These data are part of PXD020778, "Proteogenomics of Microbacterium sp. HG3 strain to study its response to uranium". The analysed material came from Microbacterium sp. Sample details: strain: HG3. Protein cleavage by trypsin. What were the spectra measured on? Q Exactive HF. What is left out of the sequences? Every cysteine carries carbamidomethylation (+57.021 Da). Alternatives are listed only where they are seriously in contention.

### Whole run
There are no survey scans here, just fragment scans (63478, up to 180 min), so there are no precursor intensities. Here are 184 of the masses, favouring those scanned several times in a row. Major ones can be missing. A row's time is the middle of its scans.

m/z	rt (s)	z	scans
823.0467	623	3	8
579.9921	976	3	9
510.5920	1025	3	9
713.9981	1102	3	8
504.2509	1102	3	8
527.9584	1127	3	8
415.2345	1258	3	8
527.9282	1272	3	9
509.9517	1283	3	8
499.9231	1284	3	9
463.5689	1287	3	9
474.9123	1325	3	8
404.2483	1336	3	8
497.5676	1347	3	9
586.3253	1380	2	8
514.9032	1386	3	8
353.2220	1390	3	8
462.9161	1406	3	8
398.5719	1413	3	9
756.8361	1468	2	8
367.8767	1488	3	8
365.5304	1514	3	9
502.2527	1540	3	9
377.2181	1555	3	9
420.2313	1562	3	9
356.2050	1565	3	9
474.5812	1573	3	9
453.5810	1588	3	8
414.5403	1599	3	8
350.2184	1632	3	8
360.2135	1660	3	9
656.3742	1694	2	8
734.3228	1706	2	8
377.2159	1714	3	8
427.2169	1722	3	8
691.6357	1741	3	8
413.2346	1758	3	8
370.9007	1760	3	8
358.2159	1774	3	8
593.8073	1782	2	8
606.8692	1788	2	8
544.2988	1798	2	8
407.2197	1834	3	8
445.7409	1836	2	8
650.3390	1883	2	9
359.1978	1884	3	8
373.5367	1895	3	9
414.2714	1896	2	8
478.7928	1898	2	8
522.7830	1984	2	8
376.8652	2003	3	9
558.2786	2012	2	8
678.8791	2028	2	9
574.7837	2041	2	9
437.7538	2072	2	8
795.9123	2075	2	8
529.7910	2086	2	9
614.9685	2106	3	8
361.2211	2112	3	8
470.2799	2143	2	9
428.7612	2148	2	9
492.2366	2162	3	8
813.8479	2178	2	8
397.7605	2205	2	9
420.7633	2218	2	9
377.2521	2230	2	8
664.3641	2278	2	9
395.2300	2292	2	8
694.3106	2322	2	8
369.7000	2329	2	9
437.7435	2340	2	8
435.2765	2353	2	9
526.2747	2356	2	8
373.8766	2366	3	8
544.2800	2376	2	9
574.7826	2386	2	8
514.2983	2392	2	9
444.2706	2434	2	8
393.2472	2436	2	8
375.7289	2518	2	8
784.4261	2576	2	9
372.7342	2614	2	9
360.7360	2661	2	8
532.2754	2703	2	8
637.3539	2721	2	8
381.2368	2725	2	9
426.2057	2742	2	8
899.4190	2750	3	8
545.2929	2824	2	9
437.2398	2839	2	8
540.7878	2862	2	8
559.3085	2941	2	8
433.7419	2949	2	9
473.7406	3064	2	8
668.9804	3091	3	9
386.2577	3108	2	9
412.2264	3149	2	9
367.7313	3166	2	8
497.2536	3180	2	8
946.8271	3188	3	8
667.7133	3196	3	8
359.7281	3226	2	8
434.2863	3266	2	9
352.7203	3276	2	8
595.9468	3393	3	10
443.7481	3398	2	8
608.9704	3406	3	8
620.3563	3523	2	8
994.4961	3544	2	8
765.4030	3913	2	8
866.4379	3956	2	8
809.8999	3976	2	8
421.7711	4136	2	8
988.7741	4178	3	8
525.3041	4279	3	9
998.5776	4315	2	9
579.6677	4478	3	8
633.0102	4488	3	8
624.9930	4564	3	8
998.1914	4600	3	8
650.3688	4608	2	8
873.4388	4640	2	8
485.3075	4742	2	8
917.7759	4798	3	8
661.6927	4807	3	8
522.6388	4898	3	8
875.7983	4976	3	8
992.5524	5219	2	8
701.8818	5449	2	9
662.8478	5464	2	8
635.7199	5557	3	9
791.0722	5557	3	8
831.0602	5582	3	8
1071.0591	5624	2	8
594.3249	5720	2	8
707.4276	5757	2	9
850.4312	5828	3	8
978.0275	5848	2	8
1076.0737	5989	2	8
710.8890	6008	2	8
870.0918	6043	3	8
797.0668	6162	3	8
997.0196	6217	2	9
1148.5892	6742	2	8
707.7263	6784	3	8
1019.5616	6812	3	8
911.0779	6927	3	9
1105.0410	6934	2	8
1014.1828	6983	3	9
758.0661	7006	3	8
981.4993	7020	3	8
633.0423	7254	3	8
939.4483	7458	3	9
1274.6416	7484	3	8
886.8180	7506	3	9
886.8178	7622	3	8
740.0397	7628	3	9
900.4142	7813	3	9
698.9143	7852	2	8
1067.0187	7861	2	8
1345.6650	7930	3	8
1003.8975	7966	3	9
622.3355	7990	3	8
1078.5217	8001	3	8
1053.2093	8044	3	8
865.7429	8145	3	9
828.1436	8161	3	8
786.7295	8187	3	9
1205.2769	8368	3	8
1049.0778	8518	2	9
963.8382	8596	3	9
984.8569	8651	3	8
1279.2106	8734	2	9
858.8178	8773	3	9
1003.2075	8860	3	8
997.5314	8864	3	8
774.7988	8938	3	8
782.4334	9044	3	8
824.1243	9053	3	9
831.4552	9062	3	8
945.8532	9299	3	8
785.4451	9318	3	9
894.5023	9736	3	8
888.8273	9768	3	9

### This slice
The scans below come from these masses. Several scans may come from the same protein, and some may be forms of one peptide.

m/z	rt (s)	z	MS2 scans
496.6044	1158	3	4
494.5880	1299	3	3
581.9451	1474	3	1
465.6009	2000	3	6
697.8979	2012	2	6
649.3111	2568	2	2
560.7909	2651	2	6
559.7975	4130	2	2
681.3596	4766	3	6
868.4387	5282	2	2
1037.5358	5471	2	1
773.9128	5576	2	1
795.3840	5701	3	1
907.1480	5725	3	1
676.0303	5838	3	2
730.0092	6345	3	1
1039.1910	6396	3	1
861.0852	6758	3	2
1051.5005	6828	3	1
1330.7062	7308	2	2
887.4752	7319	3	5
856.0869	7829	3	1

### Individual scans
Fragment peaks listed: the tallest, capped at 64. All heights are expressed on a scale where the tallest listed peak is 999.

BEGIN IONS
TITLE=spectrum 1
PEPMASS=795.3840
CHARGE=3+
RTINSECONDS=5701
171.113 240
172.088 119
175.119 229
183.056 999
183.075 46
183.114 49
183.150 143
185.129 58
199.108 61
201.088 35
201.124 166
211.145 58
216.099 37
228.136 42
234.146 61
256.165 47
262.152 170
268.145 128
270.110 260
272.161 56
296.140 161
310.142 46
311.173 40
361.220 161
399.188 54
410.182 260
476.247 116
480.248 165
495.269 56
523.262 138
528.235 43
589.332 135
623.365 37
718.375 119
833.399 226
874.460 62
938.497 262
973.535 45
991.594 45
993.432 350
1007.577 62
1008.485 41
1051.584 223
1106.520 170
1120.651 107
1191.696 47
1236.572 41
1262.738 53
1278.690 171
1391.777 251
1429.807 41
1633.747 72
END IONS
Ranking: {"GLTPGDPLPTEAELCDELDVSR": "99%"}
Peak annotations: 171.11 (b2), 175.12 (y1), 262.15 (y2), 270.11 (int PGD), 272.16 (b3), 361.22 (y3), 399.19 (int PTEA), 476.25 (y4), 480.25 (int PGDPL), 528.24 (int PTEAE), 589.33 (y5), 718.38 (y6), 833.40 (y7), 993.43 (y8), 1106.52 (y9), 1633.75 (y14)

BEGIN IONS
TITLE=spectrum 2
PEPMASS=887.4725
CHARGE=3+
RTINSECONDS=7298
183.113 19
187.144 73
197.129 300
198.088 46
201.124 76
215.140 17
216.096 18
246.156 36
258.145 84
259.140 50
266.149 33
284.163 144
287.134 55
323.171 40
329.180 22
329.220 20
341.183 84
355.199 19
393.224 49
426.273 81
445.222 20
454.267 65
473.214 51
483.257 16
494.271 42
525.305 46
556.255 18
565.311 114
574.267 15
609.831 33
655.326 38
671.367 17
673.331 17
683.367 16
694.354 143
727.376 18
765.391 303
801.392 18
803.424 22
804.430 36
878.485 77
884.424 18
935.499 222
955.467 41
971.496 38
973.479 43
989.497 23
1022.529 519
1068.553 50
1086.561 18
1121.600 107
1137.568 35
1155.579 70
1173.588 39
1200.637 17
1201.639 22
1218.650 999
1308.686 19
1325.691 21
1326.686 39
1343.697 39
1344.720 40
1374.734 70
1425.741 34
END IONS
Ranking: {"GTGAWTVQTALSLGVPVSGIAEATFAR": "99%"}
Peak annotations: 183.11 (int TV-H2O), 197.13 (int VP), 198.09 (b3-H2O), 201.12 (int TV), 216.10 (b3), 246.16 (y2), 258.15 (int SLG), 259.14 (a4), 266.15 (int PVS-H2O), 284.16 (int PVS), 287.13 (b4), 329.18 (int TVQ), 341.18 (int PVSG), 393.22 (y3), 445.22 (a5), 454.27 (int PVSGI), 473.21 (b5), 494.27 (y4), 525.31 (int PVSGIA), 556.26 (b6-H2O), 565.31 (y5), 574.27 (b6), 609.83 (y12^2+), 655.33 (b7-H2O), 673.33 (b7), 694.35 (y6), 765.39 (y7), 801.39 (b8), 878.49 (y8), 884.42 (b9-H2O), 935.50 (y9), 955.47 (b10-H2O), 973.48 (b10), 1022.53 (y10), 1068.55 (b11-H2O), 1086.56 (b11), 1121.60 (y11), 1155.58 (b12-H2O), 1173.59 (b12), 1200.64 (y12-H2O), 1201.64 (y12-NH3), 1218.65 (y12), 1325.69 (b14-H2O), 1326.69 (b14-NH3), 1343.70 (b14), 1374.73 (y14), 1425.74 (b15-NH3)

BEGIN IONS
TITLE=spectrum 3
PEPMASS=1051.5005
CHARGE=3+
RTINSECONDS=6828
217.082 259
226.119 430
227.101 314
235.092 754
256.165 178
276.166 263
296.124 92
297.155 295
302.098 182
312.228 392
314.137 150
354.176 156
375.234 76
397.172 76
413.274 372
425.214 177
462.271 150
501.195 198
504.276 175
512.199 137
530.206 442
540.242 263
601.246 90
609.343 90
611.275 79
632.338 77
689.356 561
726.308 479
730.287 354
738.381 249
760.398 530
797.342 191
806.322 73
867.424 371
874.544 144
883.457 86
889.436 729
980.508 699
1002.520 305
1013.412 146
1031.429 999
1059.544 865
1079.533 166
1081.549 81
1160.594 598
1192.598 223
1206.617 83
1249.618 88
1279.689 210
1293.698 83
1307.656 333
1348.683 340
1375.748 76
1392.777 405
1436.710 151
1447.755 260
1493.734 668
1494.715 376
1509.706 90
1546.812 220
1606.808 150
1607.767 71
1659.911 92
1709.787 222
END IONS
Ranking: {"VIVTPPPGLFEELPESTDAEPQAGADADASE": "90%"}
Peak annotations: 217.08 (y2-H2O), 235.09 (y2), 296.12 (int PES-H2O), 297.16 (int PQA), 302.10 (int DAD), 312.23 (b3), 314.14 (int PES), 354.18 (int PQAG), 413.27 (b4), 425.21 (int PQAGA), 462.27 (int PPPGL), 530.21 (int PESTD), 540.24 (int PQAGAD), 601.25 (int PESTDA), 609.34 (int PPPGLF), 806.32 (y9), 874.54 (b9), 1013.41 (y11-H2O), 1031.43 (y11), 1279.69 (b12), 1392.78 (b13)
Likely co-fragmented peptide: GLAQSLNEHEIGVVVLGEFTGIEAGQEVTR (3+, m/z 1051.55): 276.17 (y2), 375.23 (y3), 504.28 (y4), 632.34 (y5), 689.36 (y6), 760.40 (y7), 889.44 (y8), 1002.52 (y9), 1059.54 (y10), 1160.59 (y11), 1192.60 (b11), 1249.62 (b12), 1307.66 (y12), 1348.68 (b13), 1447.76 (b14), 1546.81 (b15), 1606.81 (y15), 1659.91 (b16)

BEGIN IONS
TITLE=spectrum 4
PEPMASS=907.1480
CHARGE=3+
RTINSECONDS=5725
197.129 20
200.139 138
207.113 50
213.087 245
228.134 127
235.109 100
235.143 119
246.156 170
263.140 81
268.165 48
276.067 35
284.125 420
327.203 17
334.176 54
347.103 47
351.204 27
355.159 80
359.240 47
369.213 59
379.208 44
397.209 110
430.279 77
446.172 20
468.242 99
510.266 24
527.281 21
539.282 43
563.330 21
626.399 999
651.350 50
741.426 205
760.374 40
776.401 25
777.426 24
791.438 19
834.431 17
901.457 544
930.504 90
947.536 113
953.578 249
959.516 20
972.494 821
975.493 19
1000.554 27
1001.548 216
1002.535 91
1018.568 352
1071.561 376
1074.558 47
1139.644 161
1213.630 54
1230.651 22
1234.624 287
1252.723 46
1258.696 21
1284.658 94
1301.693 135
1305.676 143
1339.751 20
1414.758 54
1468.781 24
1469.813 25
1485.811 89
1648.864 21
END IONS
Ranking: {"QVVEAIHGLAPDAIAYVACDPVALAR": "99%"}
Peak annotations: 197.13 (int PV), 200.14 (a2), 207.11 (int AY-CO), 213.09 (int PD), 228.13 (b2), 235.11 (int AY), 235.14 (int YV-CO), 246.16 (y2), 263.14 (int YV), 268.17 (int PVA), 276.07 (int CD), 284.13 (int APD), 327.20 (b3), 334.18 (int AYV), 347.10 (int ACD), 355.16 (int APDA), 359.24 (y3), 379.21 (int AIHG), 397.21 (int LAPD), 430.28 (y4), 446.17 (int VACD), 468.24 (int PDAIA), 527.28 (b5), 626.40 (y6), 651.35 (b13^2+), 741.43 (y7), 777.43 (b7), 901.46 (y8), 930.50 (b9-NH3), 947.54 (b9), 972.49 (y9), 1000.55 (b10-H2O), 1001.55 (b10-NH3), 1018.57 (b10), 1071.56 (y10), 1213.63 (b12-NH3), 1230.65 (b12), 1234.62 (y11), 1284.66 (b13-NH3), 1301.69 (b13), 1414.76 (b14), 1468.78 (b15-NH3), 1485.81 (b15), 1648.86 (b16)
Likely co-fragmented peptide: DSGDTSLGEPAVLDAVIR (2+, m/z 907.96): 953.58 (y9), 1139.64 (y11), 1252.72 (y12), 1339.75 (y13)

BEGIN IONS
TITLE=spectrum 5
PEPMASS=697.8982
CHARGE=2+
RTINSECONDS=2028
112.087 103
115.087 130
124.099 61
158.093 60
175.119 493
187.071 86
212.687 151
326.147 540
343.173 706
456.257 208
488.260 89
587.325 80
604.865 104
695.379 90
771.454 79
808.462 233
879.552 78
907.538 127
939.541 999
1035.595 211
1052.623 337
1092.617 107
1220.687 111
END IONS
Ranking: {"ADRLPAALVQGQR": "99%"}
Peak annotations: 112.09 (immonium R-NH3), 158.09 (y1-NH3), 175.12 (y1), 187.07 (b2), 326.15 (b3-NH3), 343.17 (b3), 456.26 (b4), 488.26 (y4), 587.33 (y5), 604.87 (y11^2+), 695.38 (b7), 771.45 (y7), 808.46 (b8), 907.54 (b9), 939.54 (y9), 1035.60 (b10), 1052.62 (y10), 1092.62 (b11), 1220.69 (b12)

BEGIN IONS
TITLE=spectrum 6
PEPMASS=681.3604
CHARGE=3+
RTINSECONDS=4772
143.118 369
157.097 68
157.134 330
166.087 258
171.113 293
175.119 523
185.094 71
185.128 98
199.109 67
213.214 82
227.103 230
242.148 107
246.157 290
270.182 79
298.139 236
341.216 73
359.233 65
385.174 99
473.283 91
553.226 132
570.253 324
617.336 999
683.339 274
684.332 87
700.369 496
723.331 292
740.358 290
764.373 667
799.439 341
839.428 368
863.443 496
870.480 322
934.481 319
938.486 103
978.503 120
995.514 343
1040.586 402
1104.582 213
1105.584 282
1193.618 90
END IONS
Ranking: {"PEASANIGVVGLAVM(ox)GSNLAR": "99%"}
Peak annotations: 143.12 (int IG-CO), 157.10 (int GV), 157.13 (int LA-CO), 171.11 (int IG), 175.12 (y1), 185.13 (int LA), 199.11 (a2), 227.10 (b2), 242.15 (int GLA), 246.16 (y2), 270.18 (int IGV), 298.14 (b3), 341.22 (int VGLA), 385.17 (b4), 473.28 (y4), 553.23 (b6-NH3), 570.25 (b6), 617.34 (y6), 683.34 (b7), 723.33 (b8-NH3), 740.36 (b8), 764.37 (y7), 799.44 (y8-CH4SO), 839.43 (b9), 863.44 (y8), 870.48 (y9-CH4SO), 934.48 (y9), 938.49 (b10), 978.50 (b11-NH3), 995.51 (b11), 1040.59 (y11-CH4SO), 1104.58 (y11), 1105.58 (y11 isotope)

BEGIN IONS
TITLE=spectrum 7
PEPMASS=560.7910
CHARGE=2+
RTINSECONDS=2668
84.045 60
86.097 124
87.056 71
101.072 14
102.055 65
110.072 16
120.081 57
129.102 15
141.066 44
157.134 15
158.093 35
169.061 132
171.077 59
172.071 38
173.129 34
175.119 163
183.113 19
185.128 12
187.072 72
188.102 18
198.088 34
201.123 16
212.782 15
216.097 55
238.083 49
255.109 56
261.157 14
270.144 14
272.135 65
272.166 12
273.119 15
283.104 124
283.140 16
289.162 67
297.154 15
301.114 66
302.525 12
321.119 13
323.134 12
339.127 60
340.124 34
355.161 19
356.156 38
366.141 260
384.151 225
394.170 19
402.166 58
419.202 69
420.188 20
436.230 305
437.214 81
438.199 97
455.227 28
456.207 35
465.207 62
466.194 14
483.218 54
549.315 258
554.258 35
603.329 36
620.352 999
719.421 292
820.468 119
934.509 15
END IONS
Ranking: {"EGNTVAIFNR": "99%"}
Peak annotations: 84.05 (immonium E-H2O), 86.10 (immonium L/I), 87.06 (immonium N), 102.06 (a1), 120.08 (immonium F), 157.13 (int AI-CO), 158.09 (y1-NH3), 169.06 (b2-H2O), 172.07 (int GN), 173.13 (int TV-CO), 175.12 (y1), 183.11 (int TV-H2O), 185.13 (int AI), 187.07 (b2), 188.10 (int NT-CO), 198.09 (int NT-H2O), 201.12 (int TV), 216.10 (int NT), 261.16 (int IF), 272.14 (y2-NH3), 273.12 (a3), 283.10 (b3-H2O), 289.16 (y2), 301.11 (b3), 384.15 (b4-H2O), 402.17 (b4), 419.20 (y3-NH3), 436.23 (y3), 483.22 (b5-H2O), 549.32 (y4), 554.26 (b6-H2O), 603.33 (y5-NH3), 620.35 (y5), 719.42 (y6), 820.47 (y7), 934.51 (y8)

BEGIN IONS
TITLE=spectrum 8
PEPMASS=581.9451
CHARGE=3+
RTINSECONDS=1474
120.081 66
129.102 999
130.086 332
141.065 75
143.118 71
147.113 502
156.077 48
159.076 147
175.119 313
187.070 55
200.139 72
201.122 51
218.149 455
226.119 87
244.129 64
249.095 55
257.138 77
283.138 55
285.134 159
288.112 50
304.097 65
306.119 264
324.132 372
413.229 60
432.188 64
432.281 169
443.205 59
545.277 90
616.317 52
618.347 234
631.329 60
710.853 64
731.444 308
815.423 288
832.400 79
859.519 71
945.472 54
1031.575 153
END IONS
Ranking: {"GEHFLEEDRAFHTR": "90%"}
Peak annotations: 120.08 (immonium F), 159.08 (a2), 175.12 (y1), 187.07 (b2), 306.12 (b3-H2O), 324.13 (b3), 413.23 (y3), 631.33 (y5), 710.85 (y11^2+)
Likely co-fragmented peptide: MGDKLADTIAK (2+, m/z 581.81): 147.11 (y1), 218.15 (y2), 304.10 (b3), 432.28 (y4), 545.28 (b5), 616.32 (b6), 618.35 (y6), 945.47 (b9), 1031.58 (y10)

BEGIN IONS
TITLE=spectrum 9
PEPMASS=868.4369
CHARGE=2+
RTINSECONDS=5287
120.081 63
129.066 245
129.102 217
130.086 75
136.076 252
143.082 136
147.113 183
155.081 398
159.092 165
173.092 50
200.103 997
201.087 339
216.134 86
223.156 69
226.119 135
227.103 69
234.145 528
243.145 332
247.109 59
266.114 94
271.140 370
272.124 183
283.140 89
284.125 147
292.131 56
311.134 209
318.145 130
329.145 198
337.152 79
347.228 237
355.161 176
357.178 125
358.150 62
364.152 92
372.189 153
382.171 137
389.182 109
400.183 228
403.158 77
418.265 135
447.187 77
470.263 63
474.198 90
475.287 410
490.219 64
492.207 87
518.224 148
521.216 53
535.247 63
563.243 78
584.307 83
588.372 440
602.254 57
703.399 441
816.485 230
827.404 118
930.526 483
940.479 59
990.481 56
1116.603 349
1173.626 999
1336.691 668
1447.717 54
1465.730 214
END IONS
Ranking: {"AGAAEYGWNIDLGAISK": "99%"}
Peak annotations: 129.07 (b2), 129.10 (y1-H2O), 130.09 (y1-NH3), 136.08 (immonium Y), 143.08 (int AA), 147.11 (y1), 159.09 (immonium W), 173.09 (int AE-CO), 200.10 (b3), 201.09 (int AE), 216.13 (y2-H2O), 234.15 (y2), 243.15 (a4), 271.14 (b4), 272.12 (int AAE), 329.15 (int GAAE), 347.23 (y3), 357.18 (int DLGA), 358.15 (int GWN), 364.15 (int AEY), 372.19 (a5), 382.17 (b5-H2O), 400.18 (b5), 418.27 (y4), 475.29 (y5), 521.22 (int YGWN), 535.25 (a6), 563.24 (b6), 588.37 (y6), 602.25 (b7-H2O), 703.40 (y7), 816.49 (y8), 930.53 (y9), 1116.60 (y10), 1173.63 (y11), 1336.69 (y12), 1447.72 (y13-H2O), 1465.73 (y13)

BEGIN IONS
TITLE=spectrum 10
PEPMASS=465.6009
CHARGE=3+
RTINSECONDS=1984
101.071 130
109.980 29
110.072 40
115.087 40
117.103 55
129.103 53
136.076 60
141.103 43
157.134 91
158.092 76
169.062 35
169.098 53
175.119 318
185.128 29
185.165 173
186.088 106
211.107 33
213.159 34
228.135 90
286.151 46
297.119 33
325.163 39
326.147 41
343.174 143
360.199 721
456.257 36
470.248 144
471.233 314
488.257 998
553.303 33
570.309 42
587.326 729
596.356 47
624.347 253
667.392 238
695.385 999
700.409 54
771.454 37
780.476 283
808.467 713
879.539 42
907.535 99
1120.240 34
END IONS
The same neutral mass as scan 5, at another charge. The peaks in common include that scan's b4, b7, b8, b9, y1, y4, y5 and y7.
Ranking: {"ADRLPAALVQGQR": "99%"}
Peak annotations: 101.07 (immonium Q), 141.10 (int PA-CO), 157.13 (int AL-CO), 158.09 (y1-NH3), 169.06 (b2-H2O), 169.10 (int PA), 175.12 (y1), 185.13 (int AL), 185.17 (int LV-CO), 186.09 (int QG), 213.16 (int LV), 228.14 (int VQ), 286.15 (y2-NH3), 325.16 (b3-H2O), 326.15 (b3-NH3), 343.17 (b3), 360.20 (y3), 456.26 (b4), 470.25 (y4-H2O), 471.23 (y4-NH3), 488.26 (y4), 587.33 (y5), 596.36 (y11-NH3^2+), 624.35 (b6), 667.39 (a7), 695.39 (b7), 700.41 (y6), 771.45 (y7), 780.48 (a8), 808.47 (b8), 879.54 (a9), 907.54 (b9)

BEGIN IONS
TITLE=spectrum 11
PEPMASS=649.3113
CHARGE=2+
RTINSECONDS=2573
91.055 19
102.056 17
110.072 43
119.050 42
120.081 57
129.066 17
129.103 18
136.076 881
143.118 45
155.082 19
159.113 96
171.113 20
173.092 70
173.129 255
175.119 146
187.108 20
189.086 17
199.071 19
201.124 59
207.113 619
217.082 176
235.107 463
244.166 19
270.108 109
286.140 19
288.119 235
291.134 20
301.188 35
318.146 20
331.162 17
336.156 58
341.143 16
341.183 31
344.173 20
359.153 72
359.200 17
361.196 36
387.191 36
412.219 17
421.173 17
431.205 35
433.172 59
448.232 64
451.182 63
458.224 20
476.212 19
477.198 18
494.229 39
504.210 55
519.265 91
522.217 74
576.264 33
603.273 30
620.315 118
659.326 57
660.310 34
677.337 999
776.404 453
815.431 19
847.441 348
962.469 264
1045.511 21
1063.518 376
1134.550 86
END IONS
Ranking: {"YATDAVGTASWR": "99%"}
Peak annotations: 136.08 (immonium Y), 143.12 (int AV-CO), 155.08 (int AT-H2O), 171.11 (int AV), 173.09 (int AT), 175.12 (y1), 189.09 (int TD-CO), 199.07 (int TD-H2O), 207.11 (a2), 217.08 (int TD), 235.11 (b2), 270.11 (int ATD-H2O), 286.14 (int DAV), 288.12 (int ATD), 318.15 (b3-H2O), 336.16 (b3), 344.17 (y2-NH3), 359.15 (int ATDA), 361.20 (y2), 431.21 (y3-NH3), 433.17 (b4-H2O), 448.23 (y3), 451.18 (b4), 504.21 (b5-H2O), 519.27 (y4), 522.22 (b5), 603.27 (b6-H2O), 620.32 (y5), 659.33 (y6-H2O), 677.34 (y6), 776.40 (y7), 847.44 (y8), 962.47 (y9), 1045.51 (y10-H2O), 1063.52 (y10), 1134.55 (y11)

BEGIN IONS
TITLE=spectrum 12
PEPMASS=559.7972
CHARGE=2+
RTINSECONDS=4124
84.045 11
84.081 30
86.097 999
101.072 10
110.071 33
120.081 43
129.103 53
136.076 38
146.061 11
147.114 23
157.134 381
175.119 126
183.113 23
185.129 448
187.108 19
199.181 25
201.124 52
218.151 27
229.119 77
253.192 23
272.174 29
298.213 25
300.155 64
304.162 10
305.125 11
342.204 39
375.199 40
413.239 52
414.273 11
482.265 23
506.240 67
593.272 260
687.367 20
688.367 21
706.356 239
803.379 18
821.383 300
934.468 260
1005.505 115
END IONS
Ranking: {"LALDLSMAER": "99%"}
Peak annotations: 84.05 (immonium E-H2O), 86.10 (immonium L/I), 157.13 (a2), 175.12 (y1), 183.11 (int LS-H2O), 185.13 (b2), 201.12 (int LS), 229.12 (int LD), 298.21 (b3), 300.16 (int ALD), 304.16 (y2), 342.20 (int LDL), 375.20 (y3), 413.24 (b4), 506.24 (y4), 593.27 (y5), 706.36 (y6), 803.38 (y7-H2O), 821.38 (y7), 934.47 (y8), 1005.51 (y9)

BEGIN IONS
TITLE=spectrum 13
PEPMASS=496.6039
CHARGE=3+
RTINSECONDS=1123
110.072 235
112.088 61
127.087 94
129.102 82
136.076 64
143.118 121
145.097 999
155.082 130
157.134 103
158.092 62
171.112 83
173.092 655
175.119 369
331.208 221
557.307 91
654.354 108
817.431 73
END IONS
Ranking: {"TAVAATRYPPEGVR": "90%"}
Peak annotations: 112.09 (immonium R-NH3), 136.08 (immonium Y), 143.12 (int AV-CO), 145.10 (a2), 155.08 (b2-H2O), 158.09 (y1-NH3), 171.11 (int AV), 173.09 (b2), 175.12 (y1), 331.21 (y3), 557.31 (y5), 654.35 (y6), 817.43 (y7)

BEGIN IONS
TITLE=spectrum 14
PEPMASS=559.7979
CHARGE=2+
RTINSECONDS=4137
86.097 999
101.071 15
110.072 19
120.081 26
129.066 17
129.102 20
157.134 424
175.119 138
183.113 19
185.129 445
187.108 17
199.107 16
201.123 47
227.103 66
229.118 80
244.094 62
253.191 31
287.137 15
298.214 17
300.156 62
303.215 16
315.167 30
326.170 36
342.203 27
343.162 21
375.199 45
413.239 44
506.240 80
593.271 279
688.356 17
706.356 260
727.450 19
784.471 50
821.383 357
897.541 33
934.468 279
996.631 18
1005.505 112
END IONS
Same precursor as scan 12 and at about the same time. Shared peaks include scan 12's y1, y3, y4, y5, y6, y7, y8 and y9.
Ranking: {"LALDLSMAER": "99%"}
Peak annotations: 86.10 (immonium L/I), 157.13 (a2), 175.12 (y1), 183.11 (int LS-H2O), 185.13 (b2), 201.12 (int LS), 229.12 (int LD), 287.14 (y2-NH3), 298.21 (b3), 300.16 (int ALD), 342.20 (int LDL), 375.20 (y3), 413.24 (b4), 506.24 (y4), 593.27 (y5), 706.36 (y6), 821.38 (y7), 934.47 (y8), 1005.51 (y9)

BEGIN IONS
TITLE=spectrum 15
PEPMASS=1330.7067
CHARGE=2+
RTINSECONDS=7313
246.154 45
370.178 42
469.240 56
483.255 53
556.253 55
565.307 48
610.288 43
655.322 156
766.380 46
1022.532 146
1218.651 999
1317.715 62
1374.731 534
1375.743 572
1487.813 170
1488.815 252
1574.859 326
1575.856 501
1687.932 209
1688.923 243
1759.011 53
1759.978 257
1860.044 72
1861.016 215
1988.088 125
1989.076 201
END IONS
Same neutral mass as scan 2, at another charge and at about the same time. Recurring here: that scan's y2, y5, y10, y12 and y14.
Ranking: {"GTGAWTVQTALSLGVPVSGIAEATFAR": "90%"}
Peak annotations: 246.15 (y2), 556.25 (b6-H2O), 565.31 (y5), 655.32 (b7-H2O), 1022.53 (y10), 1218.65 (y12), 1317.72 (y13), 1374.73 (y14), 1375.74 (y14 isotope), 1487.81 (y15), 1488.82 (y15 isotope), 1574.86 (y16), 1575.86 (y16 isotope), 1687.93 (y17), 1688.92 (y17 isotope), 1860.04 (y19), 1988.09 (y20), 1989.08 (y20 isotope)

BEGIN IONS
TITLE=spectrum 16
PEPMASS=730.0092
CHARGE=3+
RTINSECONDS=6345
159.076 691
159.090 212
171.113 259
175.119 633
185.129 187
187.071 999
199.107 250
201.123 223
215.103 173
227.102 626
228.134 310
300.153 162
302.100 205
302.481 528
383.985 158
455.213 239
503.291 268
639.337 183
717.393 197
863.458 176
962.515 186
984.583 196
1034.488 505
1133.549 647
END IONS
Ranking: {"ADDDPELDALVADMVDKAER": "90%"}
Peak annotations: 159.08 (a2), 171.11 (int VA), 175.12 (y1), 185.13 (int AL), 187.07 (b2), 199.11 (int PE-CO), 215.10 (int VD), 227.10 (int PE), 300.15 (int LDA), 302.10 (b3), 455.21 (int DPEL), 503.29 (y4), 639.34 (int PELDAL), 717.39 (y6), 1034.49 (y9), 1133.55 (y10)

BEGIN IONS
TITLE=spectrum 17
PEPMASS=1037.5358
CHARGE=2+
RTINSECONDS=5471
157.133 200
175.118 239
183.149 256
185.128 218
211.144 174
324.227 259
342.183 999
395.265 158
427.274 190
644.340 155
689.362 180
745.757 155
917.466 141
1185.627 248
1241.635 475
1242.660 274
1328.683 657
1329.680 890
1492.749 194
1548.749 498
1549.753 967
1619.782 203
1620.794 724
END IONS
Ranking: {"MPLLAGYSGPAVLDESGGAIR": "90%"}
Peak annotations: 157.13 (int LA-CO), 175.12 (y1), 183.15 (int PL-CO), 185.13 (int LA), 211.14 (int PL), 324.23 (int PLL), 342.18 (b3), 395.27 (int PLLA), 689.36 (y7), 917.47 (y9), 1241.64 (y13), 1328.68 (y14), 1329.68 (y14 isotope), 1548.75 (y16), 1619.78 (y17)

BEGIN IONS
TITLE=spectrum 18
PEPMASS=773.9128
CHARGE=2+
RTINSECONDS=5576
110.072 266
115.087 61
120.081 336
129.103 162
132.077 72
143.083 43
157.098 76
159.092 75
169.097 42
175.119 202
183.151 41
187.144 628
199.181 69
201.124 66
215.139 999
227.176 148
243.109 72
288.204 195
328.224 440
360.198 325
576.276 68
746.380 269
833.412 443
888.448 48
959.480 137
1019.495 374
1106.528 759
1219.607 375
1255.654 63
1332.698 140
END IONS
Ranking: {"TLLLSWSGITDQGR": "99%"}
Peak annotations: 159.09 (immonium W), 175.12 (y1), 187.14 (a2), 199.18 (int LL-CO), 201.12 (int LS), 215.14 (b2), 227.18 (int LL), 328.22 (b3), 360.20 (y3), 576.28 (y5), 746.38 (y7), 833.41 (y8), 1019.50 (y9), 1106.53 (y10), 1219.61 (y11), 1332.70 (y12)

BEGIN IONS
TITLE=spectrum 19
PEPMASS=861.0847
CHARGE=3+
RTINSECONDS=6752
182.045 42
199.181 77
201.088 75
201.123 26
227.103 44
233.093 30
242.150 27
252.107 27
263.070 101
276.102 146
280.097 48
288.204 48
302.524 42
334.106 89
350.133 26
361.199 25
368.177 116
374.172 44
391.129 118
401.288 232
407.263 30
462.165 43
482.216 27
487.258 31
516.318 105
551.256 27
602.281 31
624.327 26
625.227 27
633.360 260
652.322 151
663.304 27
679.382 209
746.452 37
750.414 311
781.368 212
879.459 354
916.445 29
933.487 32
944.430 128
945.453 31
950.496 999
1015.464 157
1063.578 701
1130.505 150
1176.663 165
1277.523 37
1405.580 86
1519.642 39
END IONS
Ranking: {"MVHNGIEYADM(ox)QLIAEAYDLIR": "99%"}
Peak annotations: 201.09 (int AE), 242.15 (int QL), 263.07 (int DM(ox)), 276.10 (int M(ox)Q), 288.20 (y2), 334.11 (int ADM(ox)), 350.13 (int YAD), 368.18 (b3), 391.13 (int DM(ox)Q), 401.29 (y3), 462.17 (int ADM(ox)Q), 482.22 (b4), 516.32 (y4), 624.33 (a6), 652.32 (b6), 679.38 (y5), 750.41 (y6), 781.37 (b7), 879.46 (y7), 944.43 (b8), 950.50 (y8), 1015.46 (b9), 1063.58 (y9), 1130.51 (b10), 1176.66 (y10), 1277.52 (b11), 1405.58 (b12)

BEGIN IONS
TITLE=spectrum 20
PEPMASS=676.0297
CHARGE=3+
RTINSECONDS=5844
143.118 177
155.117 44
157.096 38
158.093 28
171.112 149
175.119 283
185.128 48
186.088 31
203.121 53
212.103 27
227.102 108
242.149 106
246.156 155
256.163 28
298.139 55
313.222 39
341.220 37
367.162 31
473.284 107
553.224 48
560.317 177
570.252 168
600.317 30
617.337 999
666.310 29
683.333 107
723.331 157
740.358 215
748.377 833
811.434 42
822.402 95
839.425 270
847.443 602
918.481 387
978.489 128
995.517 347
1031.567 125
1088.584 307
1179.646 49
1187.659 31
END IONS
Against scan 6, the neutral mass is about 15.99 Da lighter. Recurring here: scan 6's b7, b8, b9, b11, y1, y2, y4 and y6. Moved by the same mass: that scan's y7 to 748.38, y8 to 847.44, y9 to 918.48, y11 to 1088.58.
Ranking: {"PEASANIGVVGLAVMGSNLAR": "99%"}
Peak annotations: 143.12 (int IG-CO), 157.10 (int GV), 158.09 (y1-NH3), 171.11 (int IG), 175.12 (y1), 185.13 (int LA), 186.09 (int AN), 227.10 (b2), 242.15 (int GLA), 246.16 (y2), 256.16 (int GVV), 298.14 (b3), 341.22 (int VGLA), 367.16 (b4-H2O), 473.28 (y4), 553.22 (b6-NH3), 560.32 (y5), 570.25 (b6), 600.32 (y6-NH3), 617.34 (y6), 666.31 (b7-NH3), 683.33 (b7), 723.33 (b8-NH3), 740.36 (b8), 748.38 (y7), 811.43 (a9), 822.40 (b9-NH3), 839.43 (b9), 847.44 (y8), 918.48 (y9), 978.49 (b11-NH3), 995.52 (b11), 1031.57 (y10), 1088.58 (y11), 1179.65 (b13), 1187.66 (y12)

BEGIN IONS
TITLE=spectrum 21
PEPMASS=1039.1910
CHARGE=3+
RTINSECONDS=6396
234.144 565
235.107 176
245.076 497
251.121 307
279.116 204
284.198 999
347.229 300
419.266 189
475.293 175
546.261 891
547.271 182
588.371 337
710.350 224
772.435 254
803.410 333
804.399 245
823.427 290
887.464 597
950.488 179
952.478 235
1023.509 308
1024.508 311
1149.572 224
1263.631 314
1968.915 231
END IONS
Ranking: {"IVAYSQGFDEIRAGAAEYGWNIDLGAISK selected as M+1": "55%"}
Peak annotations: 234.14 (y2), 284.20 (b3), 347.23 (y3), 475.29 (y5), 588.37 (y6), 804.40 (y15^2+)

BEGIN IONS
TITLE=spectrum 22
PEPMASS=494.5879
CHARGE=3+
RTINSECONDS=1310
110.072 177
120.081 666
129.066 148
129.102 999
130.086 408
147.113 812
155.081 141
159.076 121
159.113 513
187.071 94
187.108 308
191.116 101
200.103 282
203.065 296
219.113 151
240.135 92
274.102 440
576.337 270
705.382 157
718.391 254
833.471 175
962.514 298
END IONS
Ranking: {"VSDAFEKETGATVK": "90%"}
Peak annotations: 120.08 (immonium F), 129.07 (int GA), 129.10 (y1-H2O), 130.09 (y1-NH3), 147.11 (y1), 159.08 (int TG), 159.11 (a2), 187.07 (int DA), 187.11 (b2), 191.12 (int AF-CO), 203.07 (int SD), 219.11 (int AF), 274.10 (int SDA), 576.34 (y6), 705.38 (y7), 833.47 (y8), 962.51 (y9)

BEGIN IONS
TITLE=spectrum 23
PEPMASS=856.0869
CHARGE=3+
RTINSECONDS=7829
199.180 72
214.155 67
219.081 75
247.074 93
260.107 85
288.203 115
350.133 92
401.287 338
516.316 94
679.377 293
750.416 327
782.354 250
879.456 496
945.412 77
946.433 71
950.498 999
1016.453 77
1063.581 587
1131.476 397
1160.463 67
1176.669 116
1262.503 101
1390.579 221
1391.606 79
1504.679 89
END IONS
Compared with scan 19, this peptide measures about 14.99 Da lighter. The peaks in common include scan 19's y3, y4, y5, y6, y7, y8, y9 and y10. Shifted by that mass: scan 19's b11 to 1262.50, b12 to 1390.58.
Ranking: {"MVHN(deam)GIEYADMQLIAEAYDLIR": "90%"}
Peak annotations: 219.08 (int DM-CO), 247.07 (int DM), 260.11 (int MQ), 288.20 (y2), 350.13 (int YAD), 401.29 (y3), 516.32 (y4), 679.38 (y5), 750.42 (y6), 782.35 (b7), 879.46 (y7), 945.41 (b8), 950.50 (y8), 1016.45 (b9), 1063.58 (y9), 1131.48 (b10), 1176.67 (y10), 1262.50 (b11), 1390.58 (b12)

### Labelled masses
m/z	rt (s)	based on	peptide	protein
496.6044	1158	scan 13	TAVAATRYPPEGVR	-
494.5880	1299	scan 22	VSDAFEKETGATVK	-
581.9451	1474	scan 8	GEHFLEEDRAFHTR	Transcriptional regulator (A0A4Y4B0Z3)
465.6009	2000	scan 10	ADRLPAALVQGQR	gndA
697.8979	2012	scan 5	ADRLPAALVQGQR	gndA
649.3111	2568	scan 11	YATDAVGTASWR	-
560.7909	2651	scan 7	EGNTVAIFNR	gndA
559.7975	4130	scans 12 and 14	LALDLSMAER	Transcriptional regulator (A0A4Y4B0Z3)
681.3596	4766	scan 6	PEASANIGVVGLAVM(ox)GSNLAR	gndA
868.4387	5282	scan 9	AGAAEYGWNIDLGAISK	gndA
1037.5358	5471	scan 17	MPLLAGYSGPAVLDESGGAIR	-
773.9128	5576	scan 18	TLLLSWSGITDQGR	-
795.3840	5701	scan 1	GLTPGDPLPTEAELCDELDVSR	Transcriptional regulator (A0A4Y4B0Z3)
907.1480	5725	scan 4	QVVEAIHGLAPDAIAYVACDPVALAR	-
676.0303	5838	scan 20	PEASANIGVVGLAVMGSNLAR	gndA
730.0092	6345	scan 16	ADDDPELDALVADMVDKAER	Transcriptional regulator (A0A4Y4B0Z3)
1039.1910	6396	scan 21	IVAYSQGFDEIRAGAAEYGWNIDLGAISK selected as M+1 (uncertain)	gndA, if the peptide is right
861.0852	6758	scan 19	MVHNGIEYADM(ox)QLIAEAYDLIR	gndA
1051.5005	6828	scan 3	VIVTPPPGLFEELPESTDAEPQAGADADASE	-
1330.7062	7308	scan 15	GTGAWTVQTALSLGVPVSGIAEATFAR	a variant or close relative of gndA
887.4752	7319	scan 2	GTGAWTVQTALSLGVPVSGIAEATFAR	a variant or close relative of gndA
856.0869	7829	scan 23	MVHN(deam)GIEYADMQLIAEAYDLIR	gndA

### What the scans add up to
- Scans 1, 8, 12, 14 and 16: 4 peptides of Transcriptional regulator (MLI01_02730, A0A4Y4B0Z3, Microbacterium maritypicum). These scans cover residues 18-39, 100-109 and 116-149 of its 231 residues.
- Scans 2, 5, 6, 7, 9, 10, 15, 19, 20 and 23: 6 peptides of 6-phosphogluconate dehydrogenase, decarboxylating (gndA, A0AAJ5VDA5, Microbacterium maritypicum) or of its close relatives. Scan 21 may belong here too.